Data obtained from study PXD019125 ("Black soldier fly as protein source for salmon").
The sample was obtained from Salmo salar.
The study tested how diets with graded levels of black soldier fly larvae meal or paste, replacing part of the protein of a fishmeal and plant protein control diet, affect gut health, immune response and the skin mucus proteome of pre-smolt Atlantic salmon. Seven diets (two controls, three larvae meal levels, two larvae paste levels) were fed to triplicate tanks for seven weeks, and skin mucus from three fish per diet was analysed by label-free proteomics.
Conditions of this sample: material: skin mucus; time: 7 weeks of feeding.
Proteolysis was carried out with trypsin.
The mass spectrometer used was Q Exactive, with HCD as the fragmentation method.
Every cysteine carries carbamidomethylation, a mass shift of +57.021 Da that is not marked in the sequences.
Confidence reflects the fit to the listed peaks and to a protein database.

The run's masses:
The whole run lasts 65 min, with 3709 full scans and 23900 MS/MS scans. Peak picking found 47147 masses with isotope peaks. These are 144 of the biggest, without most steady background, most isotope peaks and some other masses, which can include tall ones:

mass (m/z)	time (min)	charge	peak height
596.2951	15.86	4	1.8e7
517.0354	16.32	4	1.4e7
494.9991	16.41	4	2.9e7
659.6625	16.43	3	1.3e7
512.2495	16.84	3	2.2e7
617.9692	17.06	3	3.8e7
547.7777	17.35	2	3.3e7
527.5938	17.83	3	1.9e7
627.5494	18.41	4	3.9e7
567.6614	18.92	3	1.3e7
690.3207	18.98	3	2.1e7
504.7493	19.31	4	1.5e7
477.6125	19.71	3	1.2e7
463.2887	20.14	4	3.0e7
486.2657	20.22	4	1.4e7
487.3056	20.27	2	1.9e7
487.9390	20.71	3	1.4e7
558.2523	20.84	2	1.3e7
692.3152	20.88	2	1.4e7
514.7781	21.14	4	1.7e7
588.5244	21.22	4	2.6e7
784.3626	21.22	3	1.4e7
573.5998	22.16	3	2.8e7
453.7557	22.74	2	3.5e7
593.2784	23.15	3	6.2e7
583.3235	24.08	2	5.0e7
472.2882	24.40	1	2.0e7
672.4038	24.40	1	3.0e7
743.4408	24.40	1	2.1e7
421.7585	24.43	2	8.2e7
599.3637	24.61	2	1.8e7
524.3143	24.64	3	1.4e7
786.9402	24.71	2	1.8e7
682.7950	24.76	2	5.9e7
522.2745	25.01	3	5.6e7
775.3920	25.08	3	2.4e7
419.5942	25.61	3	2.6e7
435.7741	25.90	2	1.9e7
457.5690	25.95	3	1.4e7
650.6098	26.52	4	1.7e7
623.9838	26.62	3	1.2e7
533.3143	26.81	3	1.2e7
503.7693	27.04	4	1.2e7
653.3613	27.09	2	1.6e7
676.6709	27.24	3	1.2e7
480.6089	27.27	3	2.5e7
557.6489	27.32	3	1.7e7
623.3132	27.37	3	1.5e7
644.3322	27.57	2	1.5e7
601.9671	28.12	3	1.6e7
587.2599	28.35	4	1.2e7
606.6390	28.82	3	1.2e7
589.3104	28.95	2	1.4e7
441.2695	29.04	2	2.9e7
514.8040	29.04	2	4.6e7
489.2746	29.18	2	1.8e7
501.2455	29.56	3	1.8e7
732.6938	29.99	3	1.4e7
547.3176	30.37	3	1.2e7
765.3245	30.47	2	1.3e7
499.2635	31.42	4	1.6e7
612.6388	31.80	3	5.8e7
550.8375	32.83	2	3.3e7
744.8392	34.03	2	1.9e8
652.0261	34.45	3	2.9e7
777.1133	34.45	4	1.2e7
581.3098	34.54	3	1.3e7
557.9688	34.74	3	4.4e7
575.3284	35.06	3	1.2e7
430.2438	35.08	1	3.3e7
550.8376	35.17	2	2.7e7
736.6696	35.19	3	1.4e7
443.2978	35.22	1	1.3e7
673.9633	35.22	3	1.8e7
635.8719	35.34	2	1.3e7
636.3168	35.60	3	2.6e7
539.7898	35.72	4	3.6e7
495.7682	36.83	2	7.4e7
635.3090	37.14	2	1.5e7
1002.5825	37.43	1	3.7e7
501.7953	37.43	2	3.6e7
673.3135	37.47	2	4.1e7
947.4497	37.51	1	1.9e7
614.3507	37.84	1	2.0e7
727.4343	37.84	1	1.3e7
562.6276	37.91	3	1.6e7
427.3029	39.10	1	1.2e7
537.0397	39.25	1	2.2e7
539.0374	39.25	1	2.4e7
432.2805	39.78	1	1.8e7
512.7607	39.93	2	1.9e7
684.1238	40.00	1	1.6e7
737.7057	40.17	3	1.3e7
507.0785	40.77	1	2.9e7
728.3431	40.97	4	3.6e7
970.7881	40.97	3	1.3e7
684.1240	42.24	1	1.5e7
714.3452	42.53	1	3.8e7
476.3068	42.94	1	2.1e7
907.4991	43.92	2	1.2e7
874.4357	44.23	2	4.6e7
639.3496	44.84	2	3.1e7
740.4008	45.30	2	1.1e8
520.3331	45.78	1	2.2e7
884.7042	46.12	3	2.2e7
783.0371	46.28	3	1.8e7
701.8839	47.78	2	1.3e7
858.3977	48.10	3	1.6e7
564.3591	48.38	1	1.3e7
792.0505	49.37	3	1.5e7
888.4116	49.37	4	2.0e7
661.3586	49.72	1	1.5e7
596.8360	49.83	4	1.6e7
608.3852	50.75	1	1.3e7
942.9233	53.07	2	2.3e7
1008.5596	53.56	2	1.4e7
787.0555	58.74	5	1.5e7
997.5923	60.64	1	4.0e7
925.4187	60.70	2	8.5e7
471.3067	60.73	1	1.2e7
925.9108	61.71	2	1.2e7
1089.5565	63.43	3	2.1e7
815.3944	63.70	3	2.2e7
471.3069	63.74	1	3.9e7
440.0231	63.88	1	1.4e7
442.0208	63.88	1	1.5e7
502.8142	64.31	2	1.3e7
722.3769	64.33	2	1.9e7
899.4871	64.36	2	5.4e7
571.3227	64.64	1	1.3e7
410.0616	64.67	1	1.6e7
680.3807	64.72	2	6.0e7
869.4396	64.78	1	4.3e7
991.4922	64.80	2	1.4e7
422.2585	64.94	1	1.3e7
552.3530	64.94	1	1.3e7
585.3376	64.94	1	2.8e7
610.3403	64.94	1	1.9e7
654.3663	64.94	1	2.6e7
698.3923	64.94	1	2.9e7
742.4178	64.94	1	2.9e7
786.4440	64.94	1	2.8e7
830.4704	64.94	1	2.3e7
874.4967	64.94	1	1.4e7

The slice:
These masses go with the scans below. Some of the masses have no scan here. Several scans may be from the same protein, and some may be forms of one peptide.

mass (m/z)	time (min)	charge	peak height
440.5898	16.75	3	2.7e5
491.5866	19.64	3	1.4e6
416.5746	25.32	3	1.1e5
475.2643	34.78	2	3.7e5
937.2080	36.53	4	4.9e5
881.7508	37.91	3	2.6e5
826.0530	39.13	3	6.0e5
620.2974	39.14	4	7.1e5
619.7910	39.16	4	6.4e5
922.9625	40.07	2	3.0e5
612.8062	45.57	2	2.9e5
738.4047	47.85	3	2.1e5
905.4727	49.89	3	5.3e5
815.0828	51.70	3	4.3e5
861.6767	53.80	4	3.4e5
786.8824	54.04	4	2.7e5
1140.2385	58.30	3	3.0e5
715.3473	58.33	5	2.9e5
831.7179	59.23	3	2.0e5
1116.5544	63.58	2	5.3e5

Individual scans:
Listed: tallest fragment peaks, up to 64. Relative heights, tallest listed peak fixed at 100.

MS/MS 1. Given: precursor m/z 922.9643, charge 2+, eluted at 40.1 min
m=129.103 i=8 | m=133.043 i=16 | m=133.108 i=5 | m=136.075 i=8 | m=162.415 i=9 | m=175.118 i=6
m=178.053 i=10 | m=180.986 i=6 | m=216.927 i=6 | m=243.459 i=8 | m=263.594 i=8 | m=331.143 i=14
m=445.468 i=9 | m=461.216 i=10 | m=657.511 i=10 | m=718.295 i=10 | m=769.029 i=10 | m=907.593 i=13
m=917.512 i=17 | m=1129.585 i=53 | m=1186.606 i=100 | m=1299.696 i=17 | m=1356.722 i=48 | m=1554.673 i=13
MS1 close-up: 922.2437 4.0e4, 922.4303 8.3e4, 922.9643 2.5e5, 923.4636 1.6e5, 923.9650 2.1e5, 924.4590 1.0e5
Labelled peaks: 175.12 is y1, 917.51 is y8, 1129.59 is y10, 1186.61 is y11, 1299.70 is y12, 1356.72 is y13, 331.14 is b3, 133.04 is immonium C(cam)
Possible identities: {"AVCSAGLGPDSEVSNIIR": "fairly high"}
Protein: Uncharacterized protein isoform X1 (LOC106594338, A0ABM3EAZ5)

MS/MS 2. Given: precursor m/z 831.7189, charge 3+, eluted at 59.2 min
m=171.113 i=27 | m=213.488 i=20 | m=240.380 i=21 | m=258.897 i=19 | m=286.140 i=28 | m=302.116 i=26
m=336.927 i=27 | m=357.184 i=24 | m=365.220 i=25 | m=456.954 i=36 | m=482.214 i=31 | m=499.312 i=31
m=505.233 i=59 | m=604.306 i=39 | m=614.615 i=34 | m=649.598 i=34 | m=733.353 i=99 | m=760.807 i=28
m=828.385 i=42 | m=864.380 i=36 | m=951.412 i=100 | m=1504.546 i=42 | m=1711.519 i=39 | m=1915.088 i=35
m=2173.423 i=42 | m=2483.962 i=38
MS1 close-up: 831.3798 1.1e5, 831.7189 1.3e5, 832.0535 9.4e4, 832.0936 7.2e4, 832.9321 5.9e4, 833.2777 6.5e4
Labelled peaks: 505.23 is y5, 604.31 is y6, 733.35 is y7, 864.38 is y8, 951.41 is y9, 171.11 is b2, 286.14 is b3, 828.39 is y15-H2O^2, 302.12 is int(DW)
Possible identities: {"AVDWIFSHLDDLESMEVSEGGR as its M+1 isotope": "fairly high"}
Protein: Ubiquitin carboxyl-terminal hydrolase (LOC106583425, A0A1S3P624)

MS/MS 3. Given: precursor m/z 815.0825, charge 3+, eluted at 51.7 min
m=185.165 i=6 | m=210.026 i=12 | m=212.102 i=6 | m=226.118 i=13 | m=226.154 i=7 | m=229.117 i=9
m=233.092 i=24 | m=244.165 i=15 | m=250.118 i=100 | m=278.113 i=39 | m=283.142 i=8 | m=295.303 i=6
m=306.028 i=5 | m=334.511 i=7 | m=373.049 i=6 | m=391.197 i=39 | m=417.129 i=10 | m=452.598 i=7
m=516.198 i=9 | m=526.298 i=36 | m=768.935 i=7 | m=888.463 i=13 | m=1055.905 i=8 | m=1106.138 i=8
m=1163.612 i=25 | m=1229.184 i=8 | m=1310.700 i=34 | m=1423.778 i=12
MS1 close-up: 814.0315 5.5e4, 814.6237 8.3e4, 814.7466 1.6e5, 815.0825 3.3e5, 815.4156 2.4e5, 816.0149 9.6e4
Labelled peaks: 244.17 is y2, 526.30 is y5, 888.46 is y8, 1163.61 is y10, 1310.70 is y11, 1423.78 is y12, 768.94 is y13^2, 278.11 is b2, 391.20 is b3, 226.15 is y2-H2O, 250.12 is a2, 212.10 is int(PN), 229.12 is int(VE), 283.14 is int(PNA)
Possible identities: {"NYIVEDGDIIFFKFNTPNAPK as its M+1 isotope": "fairly high"}
Protein: Obg-like ATPase 1 (OLA1, C0H944)

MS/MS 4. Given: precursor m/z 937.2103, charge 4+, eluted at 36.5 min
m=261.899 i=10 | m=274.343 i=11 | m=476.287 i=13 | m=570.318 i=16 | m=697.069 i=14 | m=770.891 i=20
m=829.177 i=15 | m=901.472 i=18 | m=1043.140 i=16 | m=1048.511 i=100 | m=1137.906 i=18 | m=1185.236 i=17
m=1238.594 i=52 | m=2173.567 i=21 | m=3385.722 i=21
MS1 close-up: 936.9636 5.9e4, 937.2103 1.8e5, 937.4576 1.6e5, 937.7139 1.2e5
Labelled peaks: 570.32 is y11^2, 1048.51 is y21^2, 1043.14 is y31^3, 1238.59 is b25^2
Possible identities: {"LGYGLLSGEYSKPAPDPGEGSEPSSEPRGDQVGIAAR as its M+2 isotope": "low"}
Protein: Ubiquitin carboxyl-terminal hydrolase (LOC106583425, A0A1S3P624), if the peptide is right

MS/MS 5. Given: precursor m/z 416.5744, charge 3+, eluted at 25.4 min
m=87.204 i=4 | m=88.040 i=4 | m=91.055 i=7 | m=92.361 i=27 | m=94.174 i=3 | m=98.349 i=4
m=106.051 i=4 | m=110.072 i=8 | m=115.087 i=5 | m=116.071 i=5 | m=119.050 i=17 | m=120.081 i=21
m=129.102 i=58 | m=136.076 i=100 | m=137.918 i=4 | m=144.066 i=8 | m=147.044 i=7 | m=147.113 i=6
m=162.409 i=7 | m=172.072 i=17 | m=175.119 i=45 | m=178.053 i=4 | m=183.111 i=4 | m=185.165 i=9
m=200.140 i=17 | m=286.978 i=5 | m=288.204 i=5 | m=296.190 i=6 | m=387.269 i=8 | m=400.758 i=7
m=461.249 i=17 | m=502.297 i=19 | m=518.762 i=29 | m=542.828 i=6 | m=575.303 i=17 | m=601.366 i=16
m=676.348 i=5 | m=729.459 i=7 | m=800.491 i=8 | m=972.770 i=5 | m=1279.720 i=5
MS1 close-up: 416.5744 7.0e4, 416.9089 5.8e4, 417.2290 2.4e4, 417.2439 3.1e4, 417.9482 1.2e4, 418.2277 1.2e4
Labelled peaks: 175.12 is y1, 288.20 is y2, 387.27 is y3, 502.30 is y4, 601.37 is y5, 729.46 is y6, 800.49 is y7, 400.76 is y7^2, 542.83 is y10^2, 88.04 is immonium D, 136.08 is immonium Y
Possible identities: {"YGNIAKVDVIR": "high"}
Protein: Cold-inducible RNA-binding protein B isoform X1 (LOC106569552, A0A1S3M0M4)

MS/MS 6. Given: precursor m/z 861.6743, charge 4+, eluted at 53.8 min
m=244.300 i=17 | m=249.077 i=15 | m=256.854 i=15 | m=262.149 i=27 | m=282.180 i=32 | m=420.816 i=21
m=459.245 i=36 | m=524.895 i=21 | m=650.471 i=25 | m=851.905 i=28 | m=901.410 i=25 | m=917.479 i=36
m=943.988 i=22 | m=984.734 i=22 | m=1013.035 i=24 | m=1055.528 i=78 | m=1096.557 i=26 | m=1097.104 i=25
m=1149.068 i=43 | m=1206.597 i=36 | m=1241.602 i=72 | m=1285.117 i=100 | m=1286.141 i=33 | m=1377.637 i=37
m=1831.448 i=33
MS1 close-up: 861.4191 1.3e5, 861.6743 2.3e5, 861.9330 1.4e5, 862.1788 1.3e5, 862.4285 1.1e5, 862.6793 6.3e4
Labelled peaks: 262.15 is y2, 917.48 is y8, 459.25 is y8^2, 1055.53 is y18^2, 1241.60 is y22^2, 1285.12 is y23^2, 1096.56 is y19-NH3^2, 282.18 is b3-H2O
Possible identities: {"VSLAMAGLMSADSVSHALQVQQWDGELRAESR as its M+1 isotope": "low"}
Protein: Ubiquitin carboxyl-terminal hydrolase (LOC106583425, A0A1S3P624), if the peptide is right

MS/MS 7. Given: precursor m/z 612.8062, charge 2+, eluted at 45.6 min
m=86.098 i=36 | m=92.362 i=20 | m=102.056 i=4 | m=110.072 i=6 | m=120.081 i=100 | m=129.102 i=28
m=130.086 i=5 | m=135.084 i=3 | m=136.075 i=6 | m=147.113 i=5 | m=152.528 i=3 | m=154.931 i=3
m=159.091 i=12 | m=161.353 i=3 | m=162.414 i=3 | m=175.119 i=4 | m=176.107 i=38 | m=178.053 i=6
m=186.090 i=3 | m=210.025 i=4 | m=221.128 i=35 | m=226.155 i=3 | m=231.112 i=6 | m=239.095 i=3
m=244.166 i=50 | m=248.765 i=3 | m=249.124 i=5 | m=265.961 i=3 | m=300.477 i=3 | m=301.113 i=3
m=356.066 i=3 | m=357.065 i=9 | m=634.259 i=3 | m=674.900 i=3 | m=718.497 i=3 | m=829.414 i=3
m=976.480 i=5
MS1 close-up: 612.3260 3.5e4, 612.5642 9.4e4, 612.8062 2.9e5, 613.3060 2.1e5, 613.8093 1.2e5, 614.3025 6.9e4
Labelled peaks: 147.11 is y1, 244.17 is y2, 829.41 is y7, 249.12 is b2, 129.10 is y1-H2O, 130.09 is y1-NH3, 226.16 is y2-H2O, 231.11 is b2-H2O, 221.13 is a2, 301.11 is int(GQD), 120.08 is immonium F, 159.09 is immonium W
Possible identities: {"FTFGQDWVPK": "medium"}
Protein: Ubiquitin carboxyl-terminal hydrolase (LOC106583425, A0A1S3P624), if the peptide is right

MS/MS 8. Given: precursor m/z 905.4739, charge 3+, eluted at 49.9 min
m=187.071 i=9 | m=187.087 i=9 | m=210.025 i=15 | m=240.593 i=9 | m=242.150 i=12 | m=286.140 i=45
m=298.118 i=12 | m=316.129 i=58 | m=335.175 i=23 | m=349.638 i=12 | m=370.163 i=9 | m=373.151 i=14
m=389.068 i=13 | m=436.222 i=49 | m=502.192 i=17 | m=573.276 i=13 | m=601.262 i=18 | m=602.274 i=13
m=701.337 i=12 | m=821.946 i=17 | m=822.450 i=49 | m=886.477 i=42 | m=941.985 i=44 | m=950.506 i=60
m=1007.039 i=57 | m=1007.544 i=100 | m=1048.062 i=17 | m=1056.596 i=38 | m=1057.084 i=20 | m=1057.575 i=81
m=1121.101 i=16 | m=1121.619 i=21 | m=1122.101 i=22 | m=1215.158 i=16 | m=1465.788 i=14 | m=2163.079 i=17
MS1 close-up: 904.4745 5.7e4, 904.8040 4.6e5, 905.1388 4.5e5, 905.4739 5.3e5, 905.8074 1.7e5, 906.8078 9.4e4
Labelled peaks: 335.18 is y3, 436.22 is y4, 1057.58 is y11, 821.95 is y17^2, 886.48 is y18^2, 950.51 is y19^2, 1007.04 is y20^2, 1121.10 is y22^2, 286.14 is b3, 601.26 is b5, 941.99 is y19-NH3^2, 1048.06 is y21-NH3^2, 187.07 is int(GE), 242.15 is int(IQ), 298.12 is int(EW-H2O), 316.13 is int(EW), 373.15 is int(GEW), 502.19 is int(GEWE), 822.45 is y17^2 13C, 1007.54 is y20^2 13C
Possible identities: {"VGEWEVIQESGATLRPLSGPGLTGMK as its M+2 isotope": "fairly high"}
Protein: Ubiquitin carboxyl-terminal hydrolase (LOC106583425, A0A1S3P624)

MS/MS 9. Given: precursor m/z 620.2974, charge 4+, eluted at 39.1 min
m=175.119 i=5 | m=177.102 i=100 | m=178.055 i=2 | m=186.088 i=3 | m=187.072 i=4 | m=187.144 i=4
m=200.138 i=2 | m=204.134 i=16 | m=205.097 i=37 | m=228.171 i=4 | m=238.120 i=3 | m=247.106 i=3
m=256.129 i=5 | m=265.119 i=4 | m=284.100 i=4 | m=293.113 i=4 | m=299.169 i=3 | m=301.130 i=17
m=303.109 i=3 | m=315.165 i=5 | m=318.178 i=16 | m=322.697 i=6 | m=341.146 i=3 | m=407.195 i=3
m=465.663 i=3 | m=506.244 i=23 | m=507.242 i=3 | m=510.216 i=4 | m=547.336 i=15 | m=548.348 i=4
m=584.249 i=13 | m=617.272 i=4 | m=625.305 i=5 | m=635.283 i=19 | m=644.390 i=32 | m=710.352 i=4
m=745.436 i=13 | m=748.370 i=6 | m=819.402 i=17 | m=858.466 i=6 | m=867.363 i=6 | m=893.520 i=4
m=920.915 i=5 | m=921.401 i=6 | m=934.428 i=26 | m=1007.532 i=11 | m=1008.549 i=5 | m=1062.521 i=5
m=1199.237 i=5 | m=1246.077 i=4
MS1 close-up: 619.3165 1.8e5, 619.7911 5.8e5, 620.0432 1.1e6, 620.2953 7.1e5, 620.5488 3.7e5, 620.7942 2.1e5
Labelled peaks: 204.13 is y2, 318.18 is y3, 506.24 is y5, 635.28 is y6, 748.37 is y7, 819.40 is y8, 934.43 is y9, 1062.52 is y10, 920.92 is y17^2, 205.10 is b2, 617.27 is y6-H2O, 177.10 is a2, 186.09 is int(NA), 187.07 is int(DA), 200.14 is int(AK), 228.17 is int(VK), 315.17 is int(DAK), 407.20 is int(KYD)
Possible identities: {"GFGFVKYDNAEDAKDALEGMNGK as its M+2 isotope": "fairly high"}
Protein: a variant or close relative of Cold-inducible RNA-binding protein B isoform X1 (LOC106569552, A0A1S3M0M4)
Further peaks fit a co-eluting peptide: YHPEGPEGPTYEIDFTPPFKR (4+, m/z 620.05): 175.12 is y1, 301.13 is b2, 547.34 is y4, 584.25 is b5, 644.39 is y5, 745.44 is y6, 867.36 is b8, 1007.53 is y8

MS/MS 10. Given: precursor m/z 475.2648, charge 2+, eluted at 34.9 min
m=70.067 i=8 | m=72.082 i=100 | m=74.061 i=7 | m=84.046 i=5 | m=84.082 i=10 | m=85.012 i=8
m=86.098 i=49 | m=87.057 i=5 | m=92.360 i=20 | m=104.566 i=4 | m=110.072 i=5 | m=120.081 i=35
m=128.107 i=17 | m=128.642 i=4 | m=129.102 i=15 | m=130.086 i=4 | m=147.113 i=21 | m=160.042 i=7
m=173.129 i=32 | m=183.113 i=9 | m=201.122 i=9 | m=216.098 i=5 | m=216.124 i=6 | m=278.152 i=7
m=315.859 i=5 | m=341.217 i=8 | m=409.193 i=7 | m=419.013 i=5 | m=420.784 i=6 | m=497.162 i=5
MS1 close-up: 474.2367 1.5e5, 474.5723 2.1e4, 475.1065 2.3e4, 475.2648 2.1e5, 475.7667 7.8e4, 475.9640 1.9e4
Labelled peaks: 147.11 is y1, 278.15 is y2, 409.19 is y3, 201.12 is b2, 129.10 is y1-H2O, 130.09 is y1-NH3, 183.11 is b2-H2O, 173.13 is a2, 216.10 is int(TN), 341.22 is int(NLL), 72.08 is immonium V, 74.06 is immonium T, 84.08 is immonium K-NH3, 86.10 is immonium L/I, 87.06 is immonium N
Possible identities: {"VTNLLMMK": "medium"}
Protein: Polypyrimidine tract-binding protein 1 isoform X1 (ptbp1, A0ABM3D6I6), if the peptide is right

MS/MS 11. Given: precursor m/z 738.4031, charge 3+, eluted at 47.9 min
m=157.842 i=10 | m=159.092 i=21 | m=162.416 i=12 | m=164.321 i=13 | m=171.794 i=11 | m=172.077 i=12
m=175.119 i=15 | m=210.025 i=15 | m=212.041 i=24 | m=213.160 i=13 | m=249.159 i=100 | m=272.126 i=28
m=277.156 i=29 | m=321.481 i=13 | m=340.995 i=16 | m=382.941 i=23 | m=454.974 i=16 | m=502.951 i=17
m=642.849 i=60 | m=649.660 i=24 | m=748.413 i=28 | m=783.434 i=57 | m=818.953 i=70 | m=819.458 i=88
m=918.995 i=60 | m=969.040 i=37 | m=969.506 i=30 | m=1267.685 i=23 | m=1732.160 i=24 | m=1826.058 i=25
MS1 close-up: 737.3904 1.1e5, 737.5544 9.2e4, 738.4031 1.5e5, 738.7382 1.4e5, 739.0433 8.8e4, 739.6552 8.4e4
Labelled peaks: 175.12 is y1, 642.85 is y11^2, 783.43 is y14^2, 818.95 is y15^2, 919.00 is y17^2, 277.16 is b2, 249.16 is a2, 213.16 is int(LV), 272.13 is int(AEA), 819.46 is y15^2 13C
Possible identities: {"YLVAEAAPLPLTAAEEELRR as its M+1 isotope": "fairly high"}
Protein: Twinfilin-1 (TWF1, C0H986)

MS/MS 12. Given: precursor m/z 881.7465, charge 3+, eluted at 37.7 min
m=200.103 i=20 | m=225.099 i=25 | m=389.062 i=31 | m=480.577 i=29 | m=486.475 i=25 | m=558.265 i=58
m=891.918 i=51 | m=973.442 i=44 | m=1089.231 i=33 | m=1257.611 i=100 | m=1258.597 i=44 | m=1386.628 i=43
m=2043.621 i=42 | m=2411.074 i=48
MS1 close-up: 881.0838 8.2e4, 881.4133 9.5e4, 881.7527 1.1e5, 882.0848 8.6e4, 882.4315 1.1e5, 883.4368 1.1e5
Labelled peaks: 973.44 is y8, 1257.61 is y11, 1386.63 is y12, 225.10 is b2, 558.27 is b5, 891.92 is b16^2
Possible identities: {"HSAVYPTQEELEGVQNMVSHTER as its M+2 isotope": "fairly high"}
Protein: Interleukin enhancer-binding factor 3 homolog isoform X1 (LOC106601349, A0A1S3RB64)

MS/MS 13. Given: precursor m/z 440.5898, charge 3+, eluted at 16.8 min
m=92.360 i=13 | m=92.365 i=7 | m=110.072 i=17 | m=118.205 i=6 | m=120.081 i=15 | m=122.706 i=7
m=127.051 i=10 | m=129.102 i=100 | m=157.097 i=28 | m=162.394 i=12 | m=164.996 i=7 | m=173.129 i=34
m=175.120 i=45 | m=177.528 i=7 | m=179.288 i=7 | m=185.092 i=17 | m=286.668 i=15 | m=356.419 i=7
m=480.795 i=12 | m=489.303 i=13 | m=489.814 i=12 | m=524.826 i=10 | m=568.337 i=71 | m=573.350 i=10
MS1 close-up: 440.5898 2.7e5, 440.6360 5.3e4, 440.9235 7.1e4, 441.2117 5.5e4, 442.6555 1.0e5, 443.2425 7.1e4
Labelled peaks: 175.12 is y1, 489.30 is y8^2, 524.83 is y9^2, 568.34 is y10^2, 185.09 is b2, 480.80 is y8-NH3^2, 157.10 is a2, 110.07 is immonium H
Possible identities: {"SPSAPSRVIHLR": "fairly high"}
Protein: Polypyrimidine tract-binding protein 1 isoform X1 (ptbp1, A0ABM3D6I6)

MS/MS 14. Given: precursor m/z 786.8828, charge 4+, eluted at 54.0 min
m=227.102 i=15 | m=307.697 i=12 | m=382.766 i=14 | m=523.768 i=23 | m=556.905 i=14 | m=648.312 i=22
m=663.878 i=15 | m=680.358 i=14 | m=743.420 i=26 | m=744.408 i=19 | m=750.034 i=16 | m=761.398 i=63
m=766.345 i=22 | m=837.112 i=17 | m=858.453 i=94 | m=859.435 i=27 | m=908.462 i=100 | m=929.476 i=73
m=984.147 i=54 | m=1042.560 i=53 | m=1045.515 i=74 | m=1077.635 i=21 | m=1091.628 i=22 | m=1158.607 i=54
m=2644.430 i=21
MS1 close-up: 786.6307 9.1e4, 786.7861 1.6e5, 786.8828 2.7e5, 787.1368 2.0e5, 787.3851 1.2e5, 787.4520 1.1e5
Labelled peaks: 648.31 is y5, 761.40 is y6, 908.46 is y7, 1045.52 is y8, 1158.61 is y9, 859.44 is y21^3
Possible identities: {"GHPEFSTNRQQDAQEFLLHFINMVER as its M+1 isotope": "low"}
Protein: Ubiquitin carboxyl-terminal hydrolase (LOC106583425, A0A1S3P624), if the peptide is right

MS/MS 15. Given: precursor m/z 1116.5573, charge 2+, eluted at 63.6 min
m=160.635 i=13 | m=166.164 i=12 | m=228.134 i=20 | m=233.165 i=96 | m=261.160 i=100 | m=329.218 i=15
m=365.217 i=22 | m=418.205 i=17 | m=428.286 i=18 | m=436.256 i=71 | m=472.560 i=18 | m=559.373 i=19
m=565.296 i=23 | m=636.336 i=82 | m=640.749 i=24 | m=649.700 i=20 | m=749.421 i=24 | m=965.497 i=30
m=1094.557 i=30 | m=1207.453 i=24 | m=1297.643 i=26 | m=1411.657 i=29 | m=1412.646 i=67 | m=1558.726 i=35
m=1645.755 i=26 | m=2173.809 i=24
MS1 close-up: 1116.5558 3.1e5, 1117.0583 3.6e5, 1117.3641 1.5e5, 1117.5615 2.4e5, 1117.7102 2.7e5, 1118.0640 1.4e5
Labelled peaks: 365.22 is y3, 436.26 is y4, 565.30 is y5, 636.34 is y6, 749.42 is y7, 965.50 is y9, 1411.66 is y13, 1558.73 is y14, 1645.76 is y15, 261.16 is b2, 233.17 is a2, 228.13 is int(GGL)
Possible identities: {"LFVGGLSFDTTEESLAEAFAK": "high"}
Protein: Cold-inducible RNA-binding protein B isoform X1 (LOC106569552, A0A1S3M0M4)

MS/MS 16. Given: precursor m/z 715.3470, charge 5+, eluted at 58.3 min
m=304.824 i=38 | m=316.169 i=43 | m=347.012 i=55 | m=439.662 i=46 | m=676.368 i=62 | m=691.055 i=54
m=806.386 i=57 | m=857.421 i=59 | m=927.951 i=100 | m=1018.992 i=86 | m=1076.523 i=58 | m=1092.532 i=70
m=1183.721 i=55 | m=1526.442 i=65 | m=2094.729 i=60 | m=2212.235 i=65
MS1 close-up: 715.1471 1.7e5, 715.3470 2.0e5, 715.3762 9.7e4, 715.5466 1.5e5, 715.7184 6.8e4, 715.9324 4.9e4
Labelled peaks: 676.37 is y5, 1076.52 is y9, 806.39 is y13^2, 316.17 is b3, 1018.99 is y17-NH3^2
Possible identities: {"MALIQMSSVEEAVESLIEFHNHDLGDNHHLR as its M+1 isotope": "low", "MALIQMSSVEEAVESLIEFHN(deam)HDLGDNHHLR": "very low"}
The extra dalton could be deamidation or an isotope peak.
Protein: Polypyrimidine tract-binding protein 1 isoform X1 (ptbp1, A0ABM3D6I6), if the peptide is right

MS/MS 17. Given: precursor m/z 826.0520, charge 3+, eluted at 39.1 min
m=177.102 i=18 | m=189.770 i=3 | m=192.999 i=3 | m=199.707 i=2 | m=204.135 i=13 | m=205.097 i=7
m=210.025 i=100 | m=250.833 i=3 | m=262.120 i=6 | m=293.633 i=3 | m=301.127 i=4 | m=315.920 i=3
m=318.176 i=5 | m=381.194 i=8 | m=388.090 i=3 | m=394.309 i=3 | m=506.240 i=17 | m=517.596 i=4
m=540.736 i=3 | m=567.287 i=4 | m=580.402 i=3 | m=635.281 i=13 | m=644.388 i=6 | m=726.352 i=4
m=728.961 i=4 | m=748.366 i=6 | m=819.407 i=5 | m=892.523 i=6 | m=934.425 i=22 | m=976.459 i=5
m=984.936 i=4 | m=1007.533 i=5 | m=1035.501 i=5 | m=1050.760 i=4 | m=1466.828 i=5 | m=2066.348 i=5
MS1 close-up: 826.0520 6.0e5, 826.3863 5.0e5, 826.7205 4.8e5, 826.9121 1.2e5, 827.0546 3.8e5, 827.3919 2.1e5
Labelled peaks: 204.14 is y2, 318.18 is y3, 506.24 is y5, 635.28 is y6, 748.37 is y7, 819.41 is y8, 934.43 is y9, 567.29 is y11^2, 205.10 is b2, 262.12 is b3, 177.10 is a2
Possible identities: {"GFGFVKYDNAEDAKDALEGMNGK": "high"}
Protein: a variant or close relative of Cold-inducible RNA-binding protein B isoform X1 (LOC106569552, A0A1S3M0M4)

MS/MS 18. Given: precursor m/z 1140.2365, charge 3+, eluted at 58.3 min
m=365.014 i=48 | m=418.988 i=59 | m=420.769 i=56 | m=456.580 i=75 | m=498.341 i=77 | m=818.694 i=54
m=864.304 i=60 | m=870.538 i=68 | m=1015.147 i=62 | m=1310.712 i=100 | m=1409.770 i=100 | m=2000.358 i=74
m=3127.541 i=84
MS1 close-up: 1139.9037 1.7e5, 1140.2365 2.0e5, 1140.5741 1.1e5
Labelled peaks: 498.34 is y4, 870.54 is y8, 1310.71 is y11, 1409.77 is y12
Possible identities: {"GKNQAFLEMNTVDQAQTMVNYYATVTPLIR as its M+2 isotope": "low", "GKN(deam)QAFLEMNTVDQAQTMVNYYATVTPLIR as its M+1 isotope": "very low", "GKNQAFLEMN(deam)TVDQAQTMVNYYATVTPLIR as its M+1 isotope": "very low"}
The extra dalton could be deamidation or an isotope peak.
Protein: Polypyrimidine tract-binding protein 1 isoform X1 (ptbp1, A0ABM3D6I6), if the peptide is right

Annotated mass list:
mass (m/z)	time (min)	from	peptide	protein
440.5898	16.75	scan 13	SPSAPSRVIHLR	ptbp1
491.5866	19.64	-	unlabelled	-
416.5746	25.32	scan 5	YGNIAKVDVIR	Cold-inducible RNA-binding protein B isoform X1 (A0A1S3M0M4)
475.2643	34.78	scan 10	VTNLLMMK (uncertain)	ptbp1, if the peptide is right
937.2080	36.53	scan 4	LGYGLLSGEYSKPAPDPGEGSEPSSEPRGDQVGIAAR as its M+2 isotope (uncertain)	Ubiquitin carboxyl-terminal hydrolase (A0A1S3P624), if the peptide is right
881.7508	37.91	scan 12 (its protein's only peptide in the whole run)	HSAVYPTQEELEGVQNMVSHTER as its M+2 isotope	Interleukin enhancer-binding factor 3 homolog isoform X1 (A0A1S3RB64) (rests on one peptide)
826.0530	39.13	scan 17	GFGFVKYDNAEDAKDALEGMNGK	a variant or close relative of Cold-inducible RNA-binding protein B isoform X1 (A0A1S3M0M4)
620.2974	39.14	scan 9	GFGFVKYDNAEDAKDALEGMNGK as its M+2 isotope	a variant or close relative of Cold-inducible RNA-binding protein B isoform X1 (A0A1S3M0M4)
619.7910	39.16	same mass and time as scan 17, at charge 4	GFGFVKYDNAEDAKDALEGMNGK	a variant or close relative of Cold-inducible RNA-binding protein B isoform X1 (A0A1S3M0M4)
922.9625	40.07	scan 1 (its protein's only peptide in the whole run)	AVCSAGLGPDSEVSNIIR	Uncharacterized protein isoform X1 (A0ABM3EAZ5) (rests on one peptide)
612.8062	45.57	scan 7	FTFGQDWVPK (uncertain)	Ubiquitin carboxyl-terminal hydrolase (A0A1S3P624), if the peptide is right
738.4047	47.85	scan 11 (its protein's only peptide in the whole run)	YLVAEAAPLPLTAAEEELRR as its M+1 isotope	TWF1 (rests on one peptide)
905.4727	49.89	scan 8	VGEWEVIQESGATLRPLSGPGLTGMK as its M+2 isotope	Ubiquitin carboxyl-terminal hydrolase (A0A1S3P624)
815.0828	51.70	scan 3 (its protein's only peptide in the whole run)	NYIVEDGDIIFFKFNTPNAPK as its M+1 isotope	OLA1 (rests on one peptide)
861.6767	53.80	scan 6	VSLAMAGLMSADSVSHALQVQQWDGELRAESR as its M+1 isotope (only a guess)	Ubiquitin carboxyl-terminal hydrolase (A0A1S3P624), if the peptide is right
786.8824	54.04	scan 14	GHPEFSTNRQQDAQEFLLHFINMVER as its M+1 isotope (uncertain)	Ubiquitin carboxyl-terminal hydrolase (A0A1S3P624), if the peptide is right
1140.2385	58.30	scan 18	GKNQAFLEMNTVDQAQTMVNYYATVTPLIR as its M+2 isotope (only a guess)	ptbp1, if the peptide is right
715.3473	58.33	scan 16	MALIQMSSVEEAVESLIEFHNHDLGDNHHLR as its M+1 isotope (uncertain)	ptbp1, if the peptide is right
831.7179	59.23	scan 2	AVDWIFSHLDDLESMEVSEGGR as its M+1 isotope	Ubiquitin carboxyl-terminal hydrolase (A0A1S3P624)
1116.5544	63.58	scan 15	LFVGGLSFDTTEESLAEAFAK	Cold-inducible RNA-binding protein B isoform X1 (A0A1S3M0M4)

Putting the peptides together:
- Scans 2 and 8: 2 peptides of Ubiquitin carboxyl-terminal hydrolase (LOC106583425, A0A1S3P624). These scans cover residues 302-327 and 751-772 of its 853 residues. Scans 4, 6, 7 and 14 may belong here too.
- Scans 5, 9, 15 and 17: 3 peptides of Cold-inducible RNA-binding protein B isoform X1 (LOC106569552, A0A1S3M0M4) or of its close relatives.